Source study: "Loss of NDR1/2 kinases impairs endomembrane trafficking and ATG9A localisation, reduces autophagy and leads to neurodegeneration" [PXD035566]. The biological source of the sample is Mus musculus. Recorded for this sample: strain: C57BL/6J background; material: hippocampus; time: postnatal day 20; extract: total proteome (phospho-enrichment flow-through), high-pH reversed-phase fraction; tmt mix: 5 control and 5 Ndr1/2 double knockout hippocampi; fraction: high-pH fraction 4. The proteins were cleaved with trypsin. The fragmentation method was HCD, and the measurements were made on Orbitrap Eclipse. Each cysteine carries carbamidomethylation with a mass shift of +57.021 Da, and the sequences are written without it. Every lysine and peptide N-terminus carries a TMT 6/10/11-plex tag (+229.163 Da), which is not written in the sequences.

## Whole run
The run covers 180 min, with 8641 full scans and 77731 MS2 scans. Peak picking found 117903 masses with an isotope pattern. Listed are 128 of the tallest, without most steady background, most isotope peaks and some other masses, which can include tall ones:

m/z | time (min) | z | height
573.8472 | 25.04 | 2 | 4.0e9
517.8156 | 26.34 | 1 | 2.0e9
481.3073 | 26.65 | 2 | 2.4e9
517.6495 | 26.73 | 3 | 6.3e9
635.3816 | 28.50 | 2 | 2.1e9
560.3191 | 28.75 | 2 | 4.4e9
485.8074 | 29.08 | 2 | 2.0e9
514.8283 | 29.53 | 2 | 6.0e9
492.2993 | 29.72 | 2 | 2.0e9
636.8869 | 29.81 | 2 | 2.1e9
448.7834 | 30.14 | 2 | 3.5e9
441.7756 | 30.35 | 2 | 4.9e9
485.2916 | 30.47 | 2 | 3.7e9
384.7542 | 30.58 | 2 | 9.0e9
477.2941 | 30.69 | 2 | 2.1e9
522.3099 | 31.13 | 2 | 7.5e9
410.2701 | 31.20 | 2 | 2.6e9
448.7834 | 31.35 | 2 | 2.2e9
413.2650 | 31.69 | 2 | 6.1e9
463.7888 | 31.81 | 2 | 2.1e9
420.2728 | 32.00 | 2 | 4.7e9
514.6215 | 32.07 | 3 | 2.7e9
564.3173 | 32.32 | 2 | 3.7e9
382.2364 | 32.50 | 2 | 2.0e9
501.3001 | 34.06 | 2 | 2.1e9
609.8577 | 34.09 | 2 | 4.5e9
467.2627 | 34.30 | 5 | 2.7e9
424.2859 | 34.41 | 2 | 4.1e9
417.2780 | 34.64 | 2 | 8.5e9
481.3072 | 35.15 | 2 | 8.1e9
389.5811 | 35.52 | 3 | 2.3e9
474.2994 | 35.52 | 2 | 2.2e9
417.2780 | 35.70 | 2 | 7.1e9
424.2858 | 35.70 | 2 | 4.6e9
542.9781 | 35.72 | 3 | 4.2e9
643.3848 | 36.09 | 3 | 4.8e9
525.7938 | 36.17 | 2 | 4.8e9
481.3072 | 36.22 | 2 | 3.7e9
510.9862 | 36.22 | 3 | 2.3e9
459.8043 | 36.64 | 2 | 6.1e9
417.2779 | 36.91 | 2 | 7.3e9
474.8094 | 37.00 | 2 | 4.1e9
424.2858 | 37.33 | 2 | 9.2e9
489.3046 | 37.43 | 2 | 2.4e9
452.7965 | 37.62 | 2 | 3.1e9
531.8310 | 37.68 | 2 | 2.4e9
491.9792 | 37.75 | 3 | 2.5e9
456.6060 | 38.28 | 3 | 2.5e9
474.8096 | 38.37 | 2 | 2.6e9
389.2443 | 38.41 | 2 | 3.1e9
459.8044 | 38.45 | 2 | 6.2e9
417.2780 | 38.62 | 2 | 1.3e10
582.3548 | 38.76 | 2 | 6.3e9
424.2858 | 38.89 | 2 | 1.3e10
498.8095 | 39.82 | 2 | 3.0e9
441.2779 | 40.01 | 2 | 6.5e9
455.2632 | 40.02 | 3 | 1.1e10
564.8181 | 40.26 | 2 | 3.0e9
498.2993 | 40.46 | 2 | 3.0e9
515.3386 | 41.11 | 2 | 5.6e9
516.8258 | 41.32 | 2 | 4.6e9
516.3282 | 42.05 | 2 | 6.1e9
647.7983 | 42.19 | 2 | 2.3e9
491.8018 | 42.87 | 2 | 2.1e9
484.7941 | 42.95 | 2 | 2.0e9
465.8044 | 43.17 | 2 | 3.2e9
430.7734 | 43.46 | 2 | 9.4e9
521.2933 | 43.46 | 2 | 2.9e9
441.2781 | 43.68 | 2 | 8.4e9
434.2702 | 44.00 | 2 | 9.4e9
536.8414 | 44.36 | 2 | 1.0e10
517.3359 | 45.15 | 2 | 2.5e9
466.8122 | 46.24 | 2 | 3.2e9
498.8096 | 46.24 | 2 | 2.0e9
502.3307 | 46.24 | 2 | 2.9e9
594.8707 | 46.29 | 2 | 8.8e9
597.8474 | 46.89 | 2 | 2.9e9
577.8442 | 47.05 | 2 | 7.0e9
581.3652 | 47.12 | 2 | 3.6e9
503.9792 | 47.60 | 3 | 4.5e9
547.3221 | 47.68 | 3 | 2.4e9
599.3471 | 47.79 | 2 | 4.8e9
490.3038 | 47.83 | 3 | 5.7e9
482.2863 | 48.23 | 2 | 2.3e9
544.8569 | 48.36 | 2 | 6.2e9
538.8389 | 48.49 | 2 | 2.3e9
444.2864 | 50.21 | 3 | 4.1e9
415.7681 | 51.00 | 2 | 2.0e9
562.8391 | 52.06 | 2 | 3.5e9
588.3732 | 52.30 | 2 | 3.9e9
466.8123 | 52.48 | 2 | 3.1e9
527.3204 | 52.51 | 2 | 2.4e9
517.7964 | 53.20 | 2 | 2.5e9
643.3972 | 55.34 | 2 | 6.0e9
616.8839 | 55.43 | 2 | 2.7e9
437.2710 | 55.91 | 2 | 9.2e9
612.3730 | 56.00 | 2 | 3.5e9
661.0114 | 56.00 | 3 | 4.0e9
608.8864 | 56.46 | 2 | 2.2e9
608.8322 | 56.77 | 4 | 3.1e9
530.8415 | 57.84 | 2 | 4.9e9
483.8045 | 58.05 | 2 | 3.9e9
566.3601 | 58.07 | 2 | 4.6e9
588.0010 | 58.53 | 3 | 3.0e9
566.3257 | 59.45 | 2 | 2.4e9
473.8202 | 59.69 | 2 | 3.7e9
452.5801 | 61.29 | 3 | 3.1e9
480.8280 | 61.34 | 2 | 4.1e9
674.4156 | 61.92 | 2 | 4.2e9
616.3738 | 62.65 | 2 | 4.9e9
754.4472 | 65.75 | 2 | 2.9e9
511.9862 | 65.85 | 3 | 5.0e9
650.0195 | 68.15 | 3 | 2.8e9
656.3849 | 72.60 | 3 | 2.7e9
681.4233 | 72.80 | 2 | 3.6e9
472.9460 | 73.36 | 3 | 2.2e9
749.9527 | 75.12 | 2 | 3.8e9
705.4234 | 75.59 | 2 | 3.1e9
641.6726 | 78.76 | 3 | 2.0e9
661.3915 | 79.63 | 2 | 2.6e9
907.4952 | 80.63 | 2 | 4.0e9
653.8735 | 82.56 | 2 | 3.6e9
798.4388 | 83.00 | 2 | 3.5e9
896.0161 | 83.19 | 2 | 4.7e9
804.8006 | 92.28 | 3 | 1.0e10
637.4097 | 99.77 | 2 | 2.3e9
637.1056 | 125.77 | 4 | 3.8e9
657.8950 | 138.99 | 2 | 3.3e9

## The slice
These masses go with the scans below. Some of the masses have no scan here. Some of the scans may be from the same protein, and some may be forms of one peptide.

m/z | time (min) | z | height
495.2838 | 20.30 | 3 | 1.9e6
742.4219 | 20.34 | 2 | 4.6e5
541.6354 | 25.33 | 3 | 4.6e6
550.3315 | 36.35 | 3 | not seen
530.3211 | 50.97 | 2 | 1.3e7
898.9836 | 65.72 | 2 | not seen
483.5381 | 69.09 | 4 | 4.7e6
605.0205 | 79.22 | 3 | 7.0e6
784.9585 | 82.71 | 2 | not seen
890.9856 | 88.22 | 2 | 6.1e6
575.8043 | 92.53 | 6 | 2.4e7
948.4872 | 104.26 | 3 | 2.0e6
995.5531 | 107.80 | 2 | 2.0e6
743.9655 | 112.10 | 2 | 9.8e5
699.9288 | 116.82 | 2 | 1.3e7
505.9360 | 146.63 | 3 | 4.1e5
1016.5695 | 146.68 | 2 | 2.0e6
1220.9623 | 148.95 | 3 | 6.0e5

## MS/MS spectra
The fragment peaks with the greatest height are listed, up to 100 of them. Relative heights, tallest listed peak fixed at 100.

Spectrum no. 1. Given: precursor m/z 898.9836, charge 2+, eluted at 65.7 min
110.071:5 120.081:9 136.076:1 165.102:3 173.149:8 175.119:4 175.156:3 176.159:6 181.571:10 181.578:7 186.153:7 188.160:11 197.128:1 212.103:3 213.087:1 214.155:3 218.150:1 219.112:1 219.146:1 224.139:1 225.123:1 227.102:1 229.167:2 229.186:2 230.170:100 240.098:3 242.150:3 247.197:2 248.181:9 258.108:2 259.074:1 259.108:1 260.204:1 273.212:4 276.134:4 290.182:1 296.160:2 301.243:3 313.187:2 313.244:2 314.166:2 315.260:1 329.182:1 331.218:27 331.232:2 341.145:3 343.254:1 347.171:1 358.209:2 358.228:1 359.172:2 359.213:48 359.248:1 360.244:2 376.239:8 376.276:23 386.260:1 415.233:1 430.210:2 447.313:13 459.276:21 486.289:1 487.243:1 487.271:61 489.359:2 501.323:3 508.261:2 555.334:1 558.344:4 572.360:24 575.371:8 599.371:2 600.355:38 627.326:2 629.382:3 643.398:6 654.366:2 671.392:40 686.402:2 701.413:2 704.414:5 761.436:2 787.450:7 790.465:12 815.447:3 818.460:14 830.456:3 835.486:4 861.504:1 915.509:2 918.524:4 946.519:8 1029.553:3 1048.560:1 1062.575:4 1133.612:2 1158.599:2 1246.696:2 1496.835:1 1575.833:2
Sequences that fit:
1. EQLAFQM[+15.9949]EQAK, 99%
Assigned peaks:
  230.170 whole tag
  487.271 b2
  359.213 b1
  671.392 b4
  600.355 b3
  331.218 a1
  572.360 a3
  376.276 y1
  459.276 a2
  818.460 b5
  447.313 y2
  790.465 a5
  120.081 Imm-F
  946.519 b6
  575.371 y3
  787.450 y5-CH4SO
  643.398 a4
  704.414 y4
  918.524 a6
  276.134 FQ internal
  558.344 y3-NH3
  1062.575 y7-CH4SO
  242.150 QL internal
  240.098 EQ-H2O internal
  1029.553 b7-CH4SO
  214.155 QL-CO internal
  313.187 QLA internal
  686.402 y4-H2O
  915.509 y6-CH4SO
  1133.612 y8-CH4SO
  1246.696 y9-CH4SO
  1158.599 b8-CH4SO
  258.108 EQ internal
  654.366 b4-NH3
  347.171 AFQ internal
  359.248 y1-NH3
  219.112 AF internal

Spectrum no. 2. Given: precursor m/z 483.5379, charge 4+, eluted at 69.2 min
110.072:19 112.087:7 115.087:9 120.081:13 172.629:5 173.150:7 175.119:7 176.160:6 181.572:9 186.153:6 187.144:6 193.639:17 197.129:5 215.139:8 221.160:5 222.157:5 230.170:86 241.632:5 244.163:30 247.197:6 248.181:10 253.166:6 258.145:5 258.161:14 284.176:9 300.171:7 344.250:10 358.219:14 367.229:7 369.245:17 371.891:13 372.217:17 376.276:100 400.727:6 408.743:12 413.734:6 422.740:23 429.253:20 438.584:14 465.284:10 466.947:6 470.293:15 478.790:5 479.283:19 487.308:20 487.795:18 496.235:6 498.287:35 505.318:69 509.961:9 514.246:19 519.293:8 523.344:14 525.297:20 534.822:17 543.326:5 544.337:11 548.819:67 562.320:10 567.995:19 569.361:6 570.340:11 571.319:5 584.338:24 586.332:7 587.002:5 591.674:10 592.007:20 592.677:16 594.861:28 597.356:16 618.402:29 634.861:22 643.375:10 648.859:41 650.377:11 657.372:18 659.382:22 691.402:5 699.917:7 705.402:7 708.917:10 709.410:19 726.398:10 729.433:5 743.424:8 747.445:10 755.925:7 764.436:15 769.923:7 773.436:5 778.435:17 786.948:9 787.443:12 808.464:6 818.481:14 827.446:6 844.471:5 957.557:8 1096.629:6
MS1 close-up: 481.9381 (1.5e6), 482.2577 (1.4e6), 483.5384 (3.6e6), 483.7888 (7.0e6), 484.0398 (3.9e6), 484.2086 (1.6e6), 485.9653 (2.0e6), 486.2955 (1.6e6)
Sequences that fit:
1. REVETLRAELEK, 99%
Assigned peaks:
  376.276 y1
  230.170 whole tag
  505.318 y2
  548.819 b7-NH3²⁺
  648.859 b9-NH3²⁺
  498.287 b2-NH3
  618.402 y3
  594.861 y8²⁺
  584.338 b8-NH3²⁺
  422.740 b5²⁺
  659.382 y9²⁺
  487.308 y2-H2O
  479.283 b6²⁺
  487.795 y6²⁺
  657.372 b9²⁺
  372.217 b4²⁺
  193.639 b1²⁺
  778.435 b11²⁺
  597.356 b3-NH3
  764.436 y11-H2O²⁺
  818.481 y5
  258.161 b2²⁺
  438.584 b9³⁺
  371.891 b7³⁺
  544.337 y7²⁺
  650.377 y9-H2O²⁺
  708.917 y10²⁺
  747.445 y4
  726.398 b4-NH3
  215.139 TL internal
  519.293 b11³⁺
  957.557 b6
  743.424 b4
  705.402 b10-NH3²⁺
  112.087 Imm-R-NH3
  699.917 y10-H2O²⁺
  769.923 b11-NH3²⁺
  253.166 y2²⁺
  413.734 b5-H2O²⁺
  1096.629 b7-NH3
  187.144 TL-CO internal
  827.446 b5-NH3
  773.436 y11²⁺
  197.129 TL-H2O internal
  729.433 y4-H2O
  478.790 y6-H2O²⁺
  844.471 b5

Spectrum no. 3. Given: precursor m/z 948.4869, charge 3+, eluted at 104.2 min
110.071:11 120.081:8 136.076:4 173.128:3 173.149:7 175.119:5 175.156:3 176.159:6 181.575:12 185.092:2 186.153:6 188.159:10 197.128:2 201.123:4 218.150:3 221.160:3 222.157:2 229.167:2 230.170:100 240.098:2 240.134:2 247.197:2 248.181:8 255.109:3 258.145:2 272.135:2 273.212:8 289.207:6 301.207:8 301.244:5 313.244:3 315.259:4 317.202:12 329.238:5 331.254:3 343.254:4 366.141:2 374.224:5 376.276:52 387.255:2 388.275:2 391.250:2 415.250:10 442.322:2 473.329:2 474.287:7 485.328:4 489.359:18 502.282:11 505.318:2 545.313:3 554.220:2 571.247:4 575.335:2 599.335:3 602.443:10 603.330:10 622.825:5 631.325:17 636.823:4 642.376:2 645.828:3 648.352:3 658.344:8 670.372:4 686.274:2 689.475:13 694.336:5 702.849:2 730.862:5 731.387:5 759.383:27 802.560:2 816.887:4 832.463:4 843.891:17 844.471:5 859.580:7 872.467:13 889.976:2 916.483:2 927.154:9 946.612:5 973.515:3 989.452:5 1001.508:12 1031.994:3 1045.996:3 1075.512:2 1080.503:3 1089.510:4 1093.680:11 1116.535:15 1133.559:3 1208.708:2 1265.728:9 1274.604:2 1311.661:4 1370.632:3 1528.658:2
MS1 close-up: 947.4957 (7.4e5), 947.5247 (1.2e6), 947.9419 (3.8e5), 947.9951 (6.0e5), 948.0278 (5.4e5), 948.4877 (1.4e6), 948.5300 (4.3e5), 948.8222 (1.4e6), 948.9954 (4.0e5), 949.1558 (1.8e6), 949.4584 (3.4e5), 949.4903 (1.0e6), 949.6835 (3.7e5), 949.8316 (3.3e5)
Sequences that fit:
1. SGQEQIEDRDTM[+15.9949]DFSGLSLIK, 99%
Assigned peaks:
  230.170 whole tag
  376.276 y1
  759.383 b5
  489.359 y2
  631.325 b4
  1116.535 b8
  689.475 y4
  872.467 b6
  317.202 b1
  1001.508 b7
  1093.680 y8
  502.282 b3
  602.443 y3
  603.330 a4
  927.154 precursor-CH4SO³⁺
  120.081 Imm-F
  859.580 y6
  474.287 a3
  289.207 a1
  731.387 a5
  374.224 b2
  694.336 b10²⁺
  946.612 y7
  844.471 a6
  636.823 b9²⁺
  1370.632 b10-NH3
  973.515 a7
  258.145 SGL internal
  802.560 y5
  1208.708 y9
  240.134 SGL-H2O internal

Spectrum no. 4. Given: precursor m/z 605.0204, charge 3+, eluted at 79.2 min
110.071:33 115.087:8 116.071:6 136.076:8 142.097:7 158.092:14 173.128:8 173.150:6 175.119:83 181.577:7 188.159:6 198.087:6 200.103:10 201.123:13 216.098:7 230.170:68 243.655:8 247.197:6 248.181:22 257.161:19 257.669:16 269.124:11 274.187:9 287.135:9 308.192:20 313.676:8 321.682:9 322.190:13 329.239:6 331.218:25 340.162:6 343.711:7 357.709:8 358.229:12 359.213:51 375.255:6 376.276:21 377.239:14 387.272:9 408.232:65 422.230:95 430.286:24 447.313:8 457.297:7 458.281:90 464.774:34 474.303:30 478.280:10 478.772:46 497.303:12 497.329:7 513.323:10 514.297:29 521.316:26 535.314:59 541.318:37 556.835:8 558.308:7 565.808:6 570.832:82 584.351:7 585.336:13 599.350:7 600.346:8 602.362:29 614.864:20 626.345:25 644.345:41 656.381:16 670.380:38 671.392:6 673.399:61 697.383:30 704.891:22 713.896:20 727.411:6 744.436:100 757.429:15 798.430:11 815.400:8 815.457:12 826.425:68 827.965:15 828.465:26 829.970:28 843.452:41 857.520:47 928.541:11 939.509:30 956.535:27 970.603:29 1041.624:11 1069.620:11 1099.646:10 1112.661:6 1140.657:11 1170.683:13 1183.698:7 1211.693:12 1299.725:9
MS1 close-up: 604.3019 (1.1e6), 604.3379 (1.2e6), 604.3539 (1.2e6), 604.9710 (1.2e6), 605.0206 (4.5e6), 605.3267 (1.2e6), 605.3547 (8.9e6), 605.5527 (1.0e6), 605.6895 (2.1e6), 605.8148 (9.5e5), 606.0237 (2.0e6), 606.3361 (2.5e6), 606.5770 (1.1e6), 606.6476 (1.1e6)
Sequences that fit:
1. QREAELLAAQSLVR, 99%
Assigned peaks:
  744.436 y7
  422.230 b5²⁺
  175.119 y1
  570.832 b8²⁺
  230.170 whole tag
  826.425 b5-NH3
  673.399 y6
  535.314 b7²⁺
  857.520 y8
  478.772 b6²⁺
  843.452 b5
  670.380 b10²⁺
  541.318 y10-H2O²⁺
  939.509 b6-NH3
  474.303 y4
  697.383 b4-NH3
  970.603 y9
  602.362 y5
  956.535 b6
  626.345 b3-NH3
  704.891 b11-H2O²⁺
  713.896 b11²⁺
  257.161 y2-NH3
  257.669 b2²⁺
  158.092 y1-NH3
  1170.683 y11
  201.123 SL internal
  322.190 b3²⁺
  585.336 y5-NH3
  358.229 b1
  1211.693 b9
  815.457 a5
  497.303 b2-NH3
  1069.620 b7
  928.541 a6
  1140.657 b8
  269.124 AQS-H2O internal
  1041.624 a7
  1099.646 y10
  200.103 AQ internal
  1299.725 y12
  274.187 y2
  287.135 AQS internal
  387.272 y3
  357.709 b4²⁺
  313.676 b3-NH3²⁺
  173.128 SL-CO internal
  599.350 precursor-NH3³⁺
  216.098 QS internal
  1183.698 a9
  584.351 y5-H2O
  198.087 QS-H2O internal
  1112.661 a8
  727.411 y7-NH3

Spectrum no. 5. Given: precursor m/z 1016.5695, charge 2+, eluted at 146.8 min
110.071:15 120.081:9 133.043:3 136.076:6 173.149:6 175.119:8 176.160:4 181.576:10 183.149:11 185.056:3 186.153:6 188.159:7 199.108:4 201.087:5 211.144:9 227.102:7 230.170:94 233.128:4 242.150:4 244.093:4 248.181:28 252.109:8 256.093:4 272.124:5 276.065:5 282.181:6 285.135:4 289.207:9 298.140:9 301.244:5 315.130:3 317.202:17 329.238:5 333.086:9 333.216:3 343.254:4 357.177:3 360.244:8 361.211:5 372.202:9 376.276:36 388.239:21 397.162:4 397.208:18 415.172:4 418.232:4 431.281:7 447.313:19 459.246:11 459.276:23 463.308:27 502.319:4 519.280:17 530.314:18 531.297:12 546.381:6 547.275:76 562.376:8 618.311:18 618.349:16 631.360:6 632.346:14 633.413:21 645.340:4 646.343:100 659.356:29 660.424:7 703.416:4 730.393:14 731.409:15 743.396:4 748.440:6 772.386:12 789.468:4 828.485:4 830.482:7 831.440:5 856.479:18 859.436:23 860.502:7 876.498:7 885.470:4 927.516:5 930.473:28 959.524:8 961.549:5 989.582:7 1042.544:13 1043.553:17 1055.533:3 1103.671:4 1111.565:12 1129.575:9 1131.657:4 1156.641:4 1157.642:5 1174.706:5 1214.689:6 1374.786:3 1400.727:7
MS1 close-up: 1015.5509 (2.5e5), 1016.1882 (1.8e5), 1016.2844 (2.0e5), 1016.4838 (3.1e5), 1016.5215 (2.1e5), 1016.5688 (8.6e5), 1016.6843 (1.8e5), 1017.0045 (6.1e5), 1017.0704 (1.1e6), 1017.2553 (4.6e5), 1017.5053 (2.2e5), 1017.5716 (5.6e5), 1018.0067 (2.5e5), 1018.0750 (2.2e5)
Sequences that fit:
1. SAAAEAEAILQDAVSK, 99%
Assigned peaks:
  230.170 whole tag
  376.276 y1
  659.356 b5
  930.473 b8
  463.308 y2
  859.436 b7
  459.276 b3
  388.239 b2
  633.413 y4
  530.314 b4
  1043.553 b9
  317.202 b1
  731.409 y5-NH3
  730.393 b6
  289.207 a1
  360.244 a2
  562.376 y3
  431.281 a3
  989.582 y7
  876.498 y6
  631.360 a5
  748.440 y5
  831.440 a7
  1157.642 b10 13C
  272.124 AAE internal
  743.396 y12-NH3²⁺
  502.319 a4
  1156.641 b10
  357.177 LQD internal
  315.130 QDA internal

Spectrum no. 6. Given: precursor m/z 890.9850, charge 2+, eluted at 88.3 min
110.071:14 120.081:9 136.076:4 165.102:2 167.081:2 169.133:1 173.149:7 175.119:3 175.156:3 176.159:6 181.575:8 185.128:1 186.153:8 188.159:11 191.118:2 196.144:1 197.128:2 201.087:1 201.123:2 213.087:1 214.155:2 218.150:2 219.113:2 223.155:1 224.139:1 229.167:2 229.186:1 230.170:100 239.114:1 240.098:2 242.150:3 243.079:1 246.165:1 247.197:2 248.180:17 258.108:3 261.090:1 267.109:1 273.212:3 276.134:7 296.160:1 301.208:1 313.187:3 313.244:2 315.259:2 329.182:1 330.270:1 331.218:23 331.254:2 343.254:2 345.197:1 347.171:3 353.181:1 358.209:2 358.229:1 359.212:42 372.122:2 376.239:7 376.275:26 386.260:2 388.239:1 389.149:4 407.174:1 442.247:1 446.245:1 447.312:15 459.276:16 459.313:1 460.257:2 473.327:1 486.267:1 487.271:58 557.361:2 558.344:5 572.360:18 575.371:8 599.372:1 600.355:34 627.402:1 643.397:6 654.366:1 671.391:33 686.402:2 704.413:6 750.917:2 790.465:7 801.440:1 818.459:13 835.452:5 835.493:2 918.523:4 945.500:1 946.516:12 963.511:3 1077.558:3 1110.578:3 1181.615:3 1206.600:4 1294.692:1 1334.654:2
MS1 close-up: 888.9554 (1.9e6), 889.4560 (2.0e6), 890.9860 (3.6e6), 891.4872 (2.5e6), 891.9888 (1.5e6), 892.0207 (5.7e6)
Relative to scan 1, this peptide measures about 16.00 Da lighter. Recurring here: that scan's b3, b4, b5, b6, y1, y2, y3 and y4.
Sequences that fit:
1. EQLAFQMEQAK, 99%
Assigned peaks:
  230.170 whole tag
  487.271 b2
  359.212 b1
  600.355 b3
  671.391 b4
  376.275 y1
  331.218 a1
  572.360 a3
  459.276 a2
  447.312 y2
  818.459 b5
  946.516 b6
  120.081 Imm-F
  575.371 y3
  790.465 a5
  276.134 FQ internal
  643.397 a4
  704.413 y4
  558.344 y3-NH3
  835.452 y5
  1206.600 b8
  918.523 a6
  389.149 QME internal
  1110.578 y7
  1181.615 y8
  313.187 QLA internal
  242.150 QL internal
  347.171 AFQ internal
  1077.558 b7
  258.108 EQ internal
  963.511 y6
  240.098 EQ-H2O internal
  214.155 QL-CO internal
  460.257 QLAF internal
  1334.654 b9
  686.402 y4-H2O
  219.113 AF internal
  191.118 AF-CO internal
  557.361 y3-H2O
  654.366 b4-NH3
  261.090 ME internal
  801.440 b5-NH3
  185.128 LA internal
  945.500 y6-H2O
  1294.692 y9
  407.174 FQM internal
  243.079 ME-H2O internal

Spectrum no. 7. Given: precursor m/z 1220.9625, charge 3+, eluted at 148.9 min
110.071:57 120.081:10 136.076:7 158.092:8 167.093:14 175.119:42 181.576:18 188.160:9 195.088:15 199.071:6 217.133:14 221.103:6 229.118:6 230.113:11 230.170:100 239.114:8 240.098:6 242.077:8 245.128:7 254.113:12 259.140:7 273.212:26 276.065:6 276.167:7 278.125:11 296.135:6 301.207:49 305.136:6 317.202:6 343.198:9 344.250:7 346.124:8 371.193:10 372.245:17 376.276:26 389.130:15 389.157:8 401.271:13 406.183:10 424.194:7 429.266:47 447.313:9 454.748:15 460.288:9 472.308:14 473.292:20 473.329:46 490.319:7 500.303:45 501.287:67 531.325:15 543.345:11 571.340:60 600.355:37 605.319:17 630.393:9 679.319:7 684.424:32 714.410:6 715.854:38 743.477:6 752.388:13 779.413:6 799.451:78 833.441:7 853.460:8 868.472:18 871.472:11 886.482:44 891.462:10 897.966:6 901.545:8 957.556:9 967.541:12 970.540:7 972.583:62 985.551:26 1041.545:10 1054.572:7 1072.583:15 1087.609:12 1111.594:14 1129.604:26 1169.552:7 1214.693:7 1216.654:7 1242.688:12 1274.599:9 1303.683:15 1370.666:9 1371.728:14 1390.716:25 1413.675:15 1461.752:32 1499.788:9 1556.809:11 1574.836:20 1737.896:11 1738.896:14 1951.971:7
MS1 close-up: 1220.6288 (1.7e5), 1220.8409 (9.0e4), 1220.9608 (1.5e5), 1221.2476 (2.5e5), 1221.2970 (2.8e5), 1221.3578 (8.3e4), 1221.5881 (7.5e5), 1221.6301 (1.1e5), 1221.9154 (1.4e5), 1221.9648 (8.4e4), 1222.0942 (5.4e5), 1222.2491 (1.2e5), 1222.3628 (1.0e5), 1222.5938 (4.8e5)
Sequences that fit:
1. AQAALDSVSGLEQGHTQYLASSEDASALVAALTR selected as M+1, 99%
Assigned peaks:
  230.170 whole tag
  799.451 b6
  972.583 y10
  571.340 b4
  110.071 Imm-H
  301.207 b1
  429.266 b2
  500.303 b3
  886.482 b7
  175.119 y1
  684.424 b5
  1461.752 y15
  985.551 b8
  273.212 a1
  1129.604 b10
  1390.716 y14
  1574.836 y16
  868.472 b7-H2O
  372.245 y7²⁺
  1072.583 b9
  195.088 GH internal
  531.325 y5
  1303.683 y13
  167.093 GH-CO internal
  472.308 a3
  1738.896 y17 13C
  1371.728 b12
  1111.594 b10-H2O
  401.271 a2
  967.541 b8-H2O
  1087.609 y11
  1242.688 b11
  278.125 GHT-H2O internal
  230.113 TQ internal
  1556.809 b14
  543.345 a4
  1737.896 y17
  371.193 LEQ internal
  460.288 y4
  630.393 y6
  343.198 ASAL internal
  1499.788 b13
  957.556 a8
  239.114 HT internal
  901.545 y9
  158.092 y1-NH3
  1214.693 a11
  136.076 Imm-Y
  259.140 y2-NH3
  1216.654 y12
  1054.572 b9-H2O
  424.194 QGHT internal
  276.167 y2
  743.477 y7
  229.118 LD internal
  897.966 b16²⁺
  221.103 HT-H2O internal
  779.413 y16-NH3²⁺
  296.135 GHT internal

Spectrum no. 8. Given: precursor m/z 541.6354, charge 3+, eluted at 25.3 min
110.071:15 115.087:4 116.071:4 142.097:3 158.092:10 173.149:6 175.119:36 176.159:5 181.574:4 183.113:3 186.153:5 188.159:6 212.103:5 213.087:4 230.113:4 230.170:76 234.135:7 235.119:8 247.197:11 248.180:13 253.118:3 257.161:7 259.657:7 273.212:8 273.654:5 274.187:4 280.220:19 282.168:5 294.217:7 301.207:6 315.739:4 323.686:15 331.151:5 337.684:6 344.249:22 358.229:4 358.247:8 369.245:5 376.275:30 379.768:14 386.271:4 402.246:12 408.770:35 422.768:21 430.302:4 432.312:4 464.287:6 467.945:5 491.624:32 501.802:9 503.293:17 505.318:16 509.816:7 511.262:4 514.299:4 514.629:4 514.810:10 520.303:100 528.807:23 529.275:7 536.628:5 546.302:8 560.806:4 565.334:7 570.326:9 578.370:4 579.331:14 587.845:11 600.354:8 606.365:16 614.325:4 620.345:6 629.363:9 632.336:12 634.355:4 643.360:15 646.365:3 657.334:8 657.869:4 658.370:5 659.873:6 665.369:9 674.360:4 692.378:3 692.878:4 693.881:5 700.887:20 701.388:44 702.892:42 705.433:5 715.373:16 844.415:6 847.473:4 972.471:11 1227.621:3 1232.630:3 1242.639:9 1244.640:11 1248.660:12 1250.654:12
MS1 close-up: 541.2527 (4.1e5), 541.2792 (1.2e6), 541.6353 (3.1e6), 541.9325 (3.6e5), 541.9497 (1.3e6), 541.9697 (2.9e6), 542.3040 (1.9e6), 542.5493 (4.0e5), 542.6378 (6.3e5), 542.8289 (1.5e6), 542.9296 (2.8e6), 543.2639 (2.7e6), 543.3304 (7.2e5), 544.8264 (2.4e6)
Sequences that fit:
1. KQEM[+15.9949]ETQVR, 90%
Assigned peaks:
  520.303 precursor-CH4SO³⁺
  230.170 whole tag
  175.119 y1
  422.768 b3²⁺
  503.293 y4
  715.373 y6-CH4SO
  632.336 y5
  402.246 y3
  972.471 y8-CH4SO
  158.092 y1-NH3
  358.247 b2²⁺
  294.217 b1²⁺
  257.161 y2-NH3
  844.415 y7-CH4SO
  274.187 y2
  560.806 b5²⁺
  614.325 y5-H2O

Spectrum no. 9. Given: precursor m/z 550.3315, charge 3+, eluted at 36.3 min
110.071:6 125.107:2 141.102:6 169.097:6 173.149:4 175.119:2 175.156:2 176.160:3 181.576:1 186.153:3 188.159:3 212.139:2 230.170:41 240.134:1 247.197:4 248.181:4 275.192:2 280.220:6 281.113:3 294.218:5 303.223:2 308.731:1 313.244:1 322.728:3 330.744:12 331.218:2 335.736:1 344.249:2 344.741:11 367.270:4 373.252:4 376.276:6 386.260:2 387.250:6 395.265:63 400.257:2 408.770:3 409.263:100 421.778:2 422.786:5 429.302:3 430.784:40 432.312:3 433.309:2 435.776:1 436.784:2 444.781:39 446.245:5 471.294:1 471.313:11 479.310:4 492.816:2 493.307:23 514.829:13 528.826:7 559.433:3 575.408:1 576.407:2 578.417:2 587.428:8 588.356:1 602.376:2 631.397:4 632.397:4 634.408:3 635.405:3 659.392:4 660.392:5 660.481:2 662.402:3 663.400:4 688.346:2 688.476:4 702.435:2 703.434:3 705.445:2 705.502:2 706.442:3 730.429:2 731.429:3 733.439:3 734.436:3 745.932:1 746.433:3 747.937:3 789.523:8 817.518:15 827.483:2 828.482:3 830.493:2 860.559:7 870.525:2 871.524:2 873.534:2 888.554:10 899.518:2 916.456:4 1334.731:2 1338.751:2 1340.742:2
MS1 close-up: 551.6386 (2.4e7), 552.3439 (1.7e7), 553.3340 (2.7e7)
Sequences that fit:
1. TDNQLDKK, 50%
Assigned peaks:
  230.170 whole tag
  376.276 y1
  446.245 b2
  916.456 b6
  367.270 y2²⁺
  331.218 b1
  688.346 b4
  303.223 a1
  602.376 y6²⁺

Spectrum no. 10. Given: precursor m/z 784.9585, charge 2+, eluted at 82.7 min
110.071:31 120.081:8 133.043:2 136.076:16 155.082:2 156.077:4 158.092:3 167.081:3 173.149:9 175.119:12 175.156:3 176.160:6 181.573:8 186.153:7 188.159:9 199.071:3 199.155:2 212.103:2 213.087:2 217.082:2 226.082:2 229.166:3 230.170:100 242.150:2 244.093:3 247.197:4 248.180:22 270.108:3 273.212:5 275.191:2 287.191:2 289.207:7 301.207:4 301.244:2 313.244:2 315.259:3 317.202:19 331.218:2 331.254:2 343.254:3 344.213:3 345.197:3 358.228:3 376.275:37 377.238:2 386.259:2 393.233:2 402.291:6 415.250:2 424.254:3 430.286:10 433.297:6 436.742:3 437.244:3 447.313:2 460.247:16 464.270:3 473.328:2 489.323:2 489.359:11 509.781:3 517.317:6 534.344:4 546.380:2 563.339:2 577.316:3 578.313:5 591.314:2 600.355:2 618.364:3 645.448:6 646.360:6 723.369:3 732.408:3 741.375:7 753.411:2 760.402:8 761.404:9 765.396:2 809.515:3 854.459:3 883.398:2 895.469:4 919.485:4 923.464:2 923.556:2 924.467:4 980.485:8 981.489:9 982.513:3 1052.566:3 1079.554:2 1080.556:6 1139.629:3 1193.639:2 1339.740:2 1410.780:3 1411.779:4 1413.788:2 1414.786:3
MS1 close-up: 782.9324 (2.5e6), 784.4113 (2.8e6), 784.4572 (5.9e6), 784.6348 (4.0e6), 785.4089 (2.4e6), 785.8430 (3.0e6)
Sequences that fit:
1. AYVM[+15.9949]VDGVLK, 99%
Assigned peaks:
  230.170 whole tag
  376.275 y1
  136.076 Imm-Y
  489.359 y2
  981.489 b7
  645.448 y4
  1080.556 b8
  273.212 a1
  301.207 b1
  924.467 b6
  1052.566 a8
  464.270 b2
  1193.639 b9
  563.339 b3

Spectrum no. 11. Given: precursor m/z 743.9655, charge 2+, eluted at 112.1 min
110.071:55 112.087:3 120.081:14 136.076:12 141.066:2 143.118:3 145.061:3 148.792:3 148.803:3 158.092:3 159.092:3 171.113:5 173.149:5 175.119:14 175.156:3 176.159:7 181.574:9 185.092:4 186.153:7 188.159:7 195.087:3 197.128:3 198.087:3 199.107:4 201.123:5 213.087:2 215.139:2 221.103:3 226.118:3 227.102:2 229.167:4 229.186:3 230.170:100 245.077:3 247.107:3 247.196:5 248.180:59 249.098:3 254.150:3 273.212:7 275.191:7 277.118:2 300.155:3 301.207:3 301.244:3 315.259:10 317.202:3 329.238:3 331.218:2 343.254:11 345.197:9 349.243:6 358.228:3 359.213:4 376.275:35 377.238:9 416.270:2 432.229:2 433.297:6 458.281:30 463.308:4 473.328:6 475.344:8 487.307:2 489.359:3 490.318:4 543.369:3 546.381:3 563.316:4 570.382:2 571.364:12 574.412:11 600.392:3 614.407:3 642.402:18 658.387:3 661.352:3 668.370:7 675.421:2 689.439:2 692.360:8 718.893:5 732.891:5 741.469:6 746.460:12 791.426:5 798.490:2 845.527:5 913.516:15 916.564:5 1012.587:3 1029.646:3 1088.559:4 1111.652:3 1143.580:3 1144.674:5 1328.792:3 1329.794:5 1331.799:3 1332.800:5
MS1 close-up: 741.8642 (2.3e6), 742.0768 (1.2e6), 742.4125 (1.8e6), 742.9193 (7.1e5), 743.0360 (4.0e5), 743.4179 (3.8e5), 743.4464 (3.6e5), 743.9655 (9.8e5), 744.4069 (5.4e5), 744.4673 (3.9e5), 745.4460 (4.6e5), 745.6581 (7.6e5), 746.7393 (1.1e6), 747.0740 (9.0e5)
Sequences that fit:
1. IDLAVGDVVK, 99%
Assigned peaks:
  230.170 whole tag
  376.275 y1
  458.281 b2
  642.402 b4
  913.516 b7
  571.364 b3
  746.460 y5
  343.254 b1
  574.412 y3
  315.259 a1
  475.344 y2
  741.469 b5
  1144.674 y9
  916.564 y7
  845.527 y6
  1029.646 y8
  543.369 a3
  300.155 DLA internal
  1111.652 b9
  614.407 a4
  1012.587 b8
  689.439 y4
  798.490 b6

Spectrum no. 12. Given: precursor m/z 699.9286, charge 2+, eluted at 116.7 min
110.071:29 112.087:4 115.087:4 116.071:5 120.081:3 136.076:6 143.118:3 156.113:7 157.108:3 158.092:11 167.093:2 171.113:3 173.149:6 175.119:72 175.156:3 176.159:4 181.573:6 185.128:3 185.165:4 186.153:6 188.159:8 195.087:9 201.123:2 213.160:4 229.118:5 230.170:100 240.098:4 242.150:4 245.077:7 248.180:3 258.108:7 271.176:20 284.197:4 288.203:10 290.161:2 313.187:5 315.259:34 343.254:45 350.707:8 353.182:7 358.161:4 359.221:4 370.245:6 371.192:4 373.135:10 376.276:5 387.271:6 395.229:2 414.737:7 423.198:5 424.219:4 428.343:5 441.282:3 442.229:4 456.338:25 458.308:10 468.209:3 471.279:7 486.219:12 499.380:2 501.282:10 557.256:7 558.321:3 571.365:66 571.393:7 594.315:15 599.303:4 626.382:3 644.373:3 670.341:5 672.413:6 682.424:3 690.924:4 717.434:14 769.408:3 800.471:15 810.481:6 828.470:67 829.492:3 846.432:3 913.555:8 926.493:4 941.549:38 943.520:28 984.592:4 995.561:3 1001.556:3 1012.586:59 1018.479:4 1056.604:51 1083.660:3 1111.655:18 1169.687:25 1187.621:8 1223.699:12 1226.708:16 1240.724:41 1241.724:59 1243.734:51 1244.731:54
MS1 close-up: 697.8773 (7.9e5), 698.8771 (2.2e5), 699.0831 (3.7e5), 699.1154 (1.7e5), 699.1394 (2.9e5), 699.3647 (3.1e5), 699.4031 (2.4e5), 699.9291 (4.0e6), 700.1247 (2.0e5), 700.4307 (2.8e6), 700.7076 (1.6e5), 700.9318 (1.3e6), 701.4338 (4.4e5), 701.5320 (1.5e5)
Sequences that fit:
1. LLDEQLAVLR, 99%
Assigned peaks:
  230.170 whole tag
  175.119 y1
  828.470 b5
  571.365 b3
  1012.586 b7
  1056.604 y9
  343.254 b1
  941.549 b6
  315.259 a1
  943.520 y8
  456.338 b2
  271.176 y2-NH3
  1111.655 b8
  800.471 a5
  486.219 LDEQ internal
  158.092 y1-NH3
  458.308 y4
  288.203 y2
  373.135 DEQ internal
  913.555 a6
  245.077 DE internal
  571.393 y5
  258.108 EQ internal
  353.182 EQL-H2O internal
  387.271 y3
  370.245 y3-NH3
  810.481 y7-H2O
  229.118 LD internal
  313.187 QLA internal
  428.343 a2
  984.592 a7
  926.493 y8-NH3
  185.165 VL-CO internal
  442.229 EQLA internal
  371.192 EQL internal
  358.161 LDE internal
  242.150 QL internal
  240.098 EQ-H2O internal
  112.087 Imm-R-NH3
  690.924 precursor-H2O²⁺
  284.197 LAV internal
  213.160 VL internal
  682.424 y6-NH3
  143.118 AV-CO internal
  171.113 AV internal
  1083.660 a8
  157.108 y1-H2O
  441.282 y4-NH3
  185.128 LA internal
  995.561 b7-NH3
  201.123 LD-CO internal

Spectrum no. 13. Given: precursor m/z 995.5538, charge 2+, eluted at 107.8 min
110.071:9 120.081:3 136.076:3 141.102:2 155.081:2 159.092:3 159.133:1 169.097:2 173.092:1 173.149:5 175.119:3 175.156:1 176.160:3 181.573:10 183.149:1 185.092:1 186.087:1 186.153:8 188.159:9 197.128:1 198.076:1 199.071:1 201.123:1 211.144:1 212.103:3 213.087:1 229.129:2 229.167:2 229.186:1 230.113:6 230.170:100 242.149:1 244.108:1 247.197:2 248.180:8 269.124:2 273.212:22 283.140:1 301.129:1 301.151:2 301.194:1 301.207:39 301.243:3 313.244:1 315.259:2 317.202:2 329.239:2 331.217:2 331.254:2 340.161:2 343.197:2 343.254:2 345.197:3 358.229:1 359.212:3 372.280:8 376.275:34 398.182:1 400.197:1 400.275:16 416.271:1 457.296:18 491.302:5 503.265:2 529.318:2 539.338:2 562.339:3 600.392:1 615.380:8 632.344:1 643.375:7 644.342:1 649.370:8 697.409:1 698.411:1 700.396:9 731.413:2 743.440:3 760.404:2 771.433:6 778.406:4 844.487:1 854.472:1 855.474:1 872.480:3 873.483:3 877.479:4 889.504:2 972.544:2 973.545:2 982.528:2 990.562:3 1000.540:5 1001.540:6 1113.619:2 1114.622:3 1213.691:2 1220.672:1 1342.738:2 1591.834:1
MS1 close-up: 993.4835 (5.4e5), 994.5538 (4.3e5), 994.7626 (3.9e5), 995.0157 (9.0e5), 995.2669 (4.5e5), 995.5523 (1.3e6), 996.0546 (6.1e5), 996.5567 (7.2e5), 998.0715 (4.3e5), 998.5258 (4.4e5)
Sequences that fit:
1. AVGWGATQLVESADK, 99%
Assigned peaks:
  230.170 whole tag
  301.207 b1
  376.275 y1
  273.212 a1
  457.296 b3
  400.275 b2
  700.396 b5
  372.280 a2
  615.380 a4
  649.370 y4
  643.375 b4
  771.433 b6
  1001.540 b8 13C
  230.113 TQ internal
  1000.540 b8
  491.302 y2
  778.406 y5
  877.479 y6
  159.092 Imm-W
  873.483 b7 13C
  872.480 b7
  743.440 a6
  212.103 TQ-H2O internal
  562.339 y3
  1114.622 b9 13C
  990.562 y7
  1113.619 b9
  760.404 y5-H2O
  982.528 b8-H2O
  973.545 y7-NH3
  155.081 AT-H2O internal
  301.151 ATQ internal
  343.197 TQL internal
  972.544 a8
  244.108 GW internal
  301.129 GWG internal
  242.149 QL internal
  632.344 y4-NH3
  844.487 a7
  283.140 ATQ-H2O internal
  400.197 VGWG internal
  173.092 AT internal
  854.472 b7-H2O

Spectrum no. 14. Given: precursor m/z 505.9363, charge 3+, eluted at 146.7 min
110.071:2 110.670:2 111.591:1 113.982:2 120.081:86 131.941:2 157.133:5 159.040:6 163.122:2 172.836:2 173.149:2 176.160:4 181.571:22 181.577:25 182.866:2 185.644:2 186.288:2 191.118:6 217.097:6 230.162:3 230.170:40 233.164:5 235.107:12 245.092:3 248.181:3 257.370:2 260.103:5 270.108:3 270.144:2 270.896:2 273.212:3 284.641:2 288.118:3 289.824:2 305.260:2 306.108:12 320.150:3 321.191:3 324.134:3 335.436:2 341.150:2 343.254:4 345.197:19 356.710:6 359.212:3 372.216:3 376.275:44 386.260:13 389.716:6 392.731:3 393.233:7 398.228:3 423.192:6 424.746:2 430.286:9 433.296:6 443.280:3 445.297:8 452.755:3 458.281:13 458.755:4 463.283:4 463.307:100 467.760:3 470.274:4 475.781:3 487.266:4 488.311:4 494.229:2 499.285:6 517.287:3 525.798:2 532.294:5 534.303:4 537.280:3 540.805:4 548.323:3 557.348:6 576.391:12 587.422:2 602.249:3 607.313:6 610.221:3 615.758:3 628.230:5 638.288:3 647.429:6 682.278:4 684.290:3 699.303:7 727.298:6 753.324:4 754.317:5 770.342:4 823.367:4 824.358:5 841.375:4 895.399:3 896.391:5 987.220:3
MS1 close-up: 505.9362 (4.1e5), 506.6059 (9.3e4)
Sequences that fit: unassigned

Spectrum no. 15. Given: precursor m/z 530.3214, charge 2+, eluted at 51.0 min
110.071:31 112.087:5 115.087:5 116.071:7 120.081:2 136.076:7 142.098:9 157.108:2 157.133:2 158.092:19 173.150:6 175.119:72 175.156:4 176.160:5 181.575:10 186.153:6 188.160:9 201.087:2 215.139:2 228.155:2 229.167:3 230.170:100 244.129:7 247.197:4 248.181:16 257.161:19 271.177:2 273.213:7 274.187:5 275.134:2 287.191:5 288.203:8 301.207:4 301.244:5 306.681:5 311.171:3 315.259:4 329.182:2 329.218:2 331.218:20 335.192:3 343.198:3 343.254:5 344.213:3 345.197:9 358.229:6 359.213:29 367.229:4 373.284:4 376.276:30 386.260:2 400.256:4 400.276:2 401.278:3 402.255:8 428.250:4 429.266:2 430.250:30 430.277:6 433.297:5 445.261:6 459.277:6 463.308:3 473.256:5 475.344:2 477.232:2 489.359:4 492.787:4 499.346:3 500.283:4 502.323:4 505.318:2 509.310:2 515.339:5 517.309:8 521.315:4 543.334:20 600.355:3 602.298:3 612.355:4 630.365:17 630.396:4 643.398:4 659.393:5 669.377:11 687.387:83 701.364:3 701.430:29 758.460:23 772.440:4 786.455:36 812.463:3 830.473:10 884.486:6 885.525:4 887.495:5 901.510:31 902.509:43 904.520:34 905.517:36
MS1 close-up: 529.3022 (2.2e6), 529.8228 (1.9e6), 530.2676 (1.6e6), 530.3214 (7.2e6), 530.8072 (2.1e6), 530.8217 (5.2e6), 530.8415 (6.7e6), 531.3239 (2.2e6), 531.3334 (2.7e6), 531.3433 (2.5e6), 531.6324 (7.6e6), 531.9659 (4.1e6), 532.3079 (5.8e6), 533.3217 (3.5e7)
Sequences that fit:
1. EALSGVVR, 99%
Assigned peaks:
  230.170 whole tag
  687.387 b5
  175.119 y1
  786.455 b6
  430.250 b2
  701.430 y7
  359.213 b1
  758.460 a6
  543.334 b3
  331.218 a1
  257.161 y2-NH3
  158.092 y1-NH3
  630.365 b4
  669.377 b5-H2O
  517.309 y5
  402.255 a2
  244.129 SGV internal
  430.277 y4
  659.393 a5
  515.339 a3
  112.087 Imm-R-NH3
  274.187 y2
  521.315 precursor-H2O²⁺
  612.355 b4-H2O
  885.525 b7
  630.396 y6
  500.283 y5-NH3
  343.198 SGVV internal
  157.108 y1-H2O
  329.182 ALSG internal

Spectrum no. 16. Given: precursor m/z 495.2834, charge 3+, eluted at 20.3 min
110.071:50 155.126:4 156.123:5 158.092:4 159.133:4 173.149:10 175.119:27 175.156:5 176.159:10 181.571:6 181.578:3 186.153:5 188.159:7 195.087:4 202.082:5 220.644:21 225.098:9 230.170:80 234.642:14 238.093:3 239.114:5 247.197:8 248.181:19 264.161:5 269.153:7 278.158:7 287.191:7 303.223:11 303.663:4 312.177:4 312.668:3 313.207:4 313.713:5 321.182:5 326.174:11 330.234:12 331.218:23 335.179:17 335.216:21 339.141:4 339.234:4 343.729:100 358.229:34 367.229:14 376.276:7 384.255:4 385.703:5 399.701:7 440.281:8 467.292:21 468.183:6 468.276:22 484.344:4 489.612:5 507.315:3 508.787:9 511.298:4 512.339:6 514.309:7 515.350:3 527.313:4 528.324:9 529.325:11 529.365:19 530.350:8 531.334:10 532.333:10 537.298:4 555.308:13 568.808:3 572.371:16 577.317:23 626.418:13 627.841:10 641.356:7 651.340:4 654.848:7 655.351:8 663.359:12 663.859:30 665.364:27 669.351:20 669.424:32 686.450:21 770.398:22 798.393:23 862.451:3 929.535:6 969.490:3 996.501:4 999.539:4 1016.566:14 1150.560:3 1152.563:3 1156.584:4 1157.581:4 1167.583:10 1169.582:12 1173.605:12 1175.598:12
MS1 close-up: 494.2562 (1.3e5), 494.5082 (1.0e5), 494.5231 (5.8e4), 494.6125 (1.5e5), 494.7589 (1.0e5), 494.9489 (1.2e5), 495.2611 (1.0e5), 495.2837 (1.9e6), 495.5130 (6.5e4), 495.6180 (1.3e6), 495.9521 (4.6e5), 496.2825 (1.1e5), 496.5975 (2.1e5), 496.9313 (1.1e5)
Sequences that fit:
1. THSNEPGKR, 99%
Assigned peaks:
  343.729 y4²⁺
  230.170 whole tag
  110.071 Imm-H
  669.424 y4-NH3
  175.119 y1
  331.218 b1
  577.317 y8²⁺
  798.393 b5
  468.276 b2
  770.398 a5
  335.216 y4-NH3²⁺
  686.450 y4
  669.351 b4
  335.179 b4²⁺
  572.371 y3-NH3
  234.642 b2²⁺
  1016.566 y7
  555.308 b3
  326.174 b4-H2O²⁺
  303.223 a1
  508.787 y7²⁺
  225.098 HS internal
  440.281 a2
  278.158 b3²⁺
  399.701 b5²⁺
  269.153 b3-H2O²⁺
  641.356 a4
  512.339 PGK internal
  468.183 HSNE internal
  929.535 y6
  489.612 precursor-NH3³⁺
  202.082 SN internal
  999.539 y7-NH3
  339.141 HSN internal
  527.313 a3
  537.298 b3-H2O
  651.340 b4-H2O
  158.092 y1-NH3
  568.808 y8-NH3²⁺
  515.350 y2-NH3

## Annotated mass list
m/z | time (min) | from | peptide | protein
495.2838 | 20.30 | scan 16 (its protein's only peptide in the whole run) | THSNEPGKR | Mkrn2 (rests on one peptide)
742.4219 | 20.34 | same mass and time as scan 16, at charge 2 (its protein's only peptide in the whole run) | THSNEPGKR | Mkrn2 (rests on one peptide)
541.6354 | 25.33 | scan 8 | KQEM[+15.9949]ETQVR | Hip1r
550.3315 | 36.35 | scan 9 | TDNQLDKK (only a guess) | Hip1r, if the peptide is right
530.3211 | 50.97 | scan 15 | EALSGVVR | Hip1r
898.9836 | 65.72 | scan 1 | EQLAFQM[+15.9949]EQAK | Hip1r
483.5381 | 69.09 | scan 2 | REVETLRAELEK | Hip1r
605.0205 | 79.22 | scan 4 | QREAELLAAQSLVR | Hip1r
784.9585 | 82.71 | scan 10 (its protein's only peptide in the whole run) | AYVM[+15.9949]VDGVLK | Glb1l (rests on one peptide)
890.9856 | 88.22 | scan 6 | EQLAFQMEQAK | Hip1r
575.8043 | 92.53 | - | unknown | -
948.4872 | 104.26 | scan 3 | SGQEQIEDRDTM[+15.9949]DFSGLSLIK | Hip1r
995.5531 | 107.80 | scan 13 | AVGWGATQLVESADK | Hip1r
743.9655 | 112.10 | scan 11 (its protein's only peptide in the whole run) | IDLAVGDVVK | Fermt3 (rests on one peptide)
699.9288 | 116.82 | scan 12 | LLDEQLAVLR | Hip1r
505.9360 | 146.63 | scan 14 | unknown | -
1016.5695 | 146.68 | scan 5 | SAAAEAEAILQDAVSK | Hip1r
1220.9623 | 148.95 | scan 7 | AQAALDSVSGLEQGHTQYLASSEDASALVAALTR selected as M+1 | Hip1r

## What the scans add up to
- Scans 1, 2, 3, 4, 5, 6, 7, 8, 12, 13 and 15: 10 peptides of Huntingtin-interacting protein 1-related protein (Hip1r, Q9JKY5). These scans cover residues 361-372, 490-500, 557-578, 616-641, 661-694, 878-892, 955-975 and 978-986 of its 1068 residues. Scan 9 may belong here too.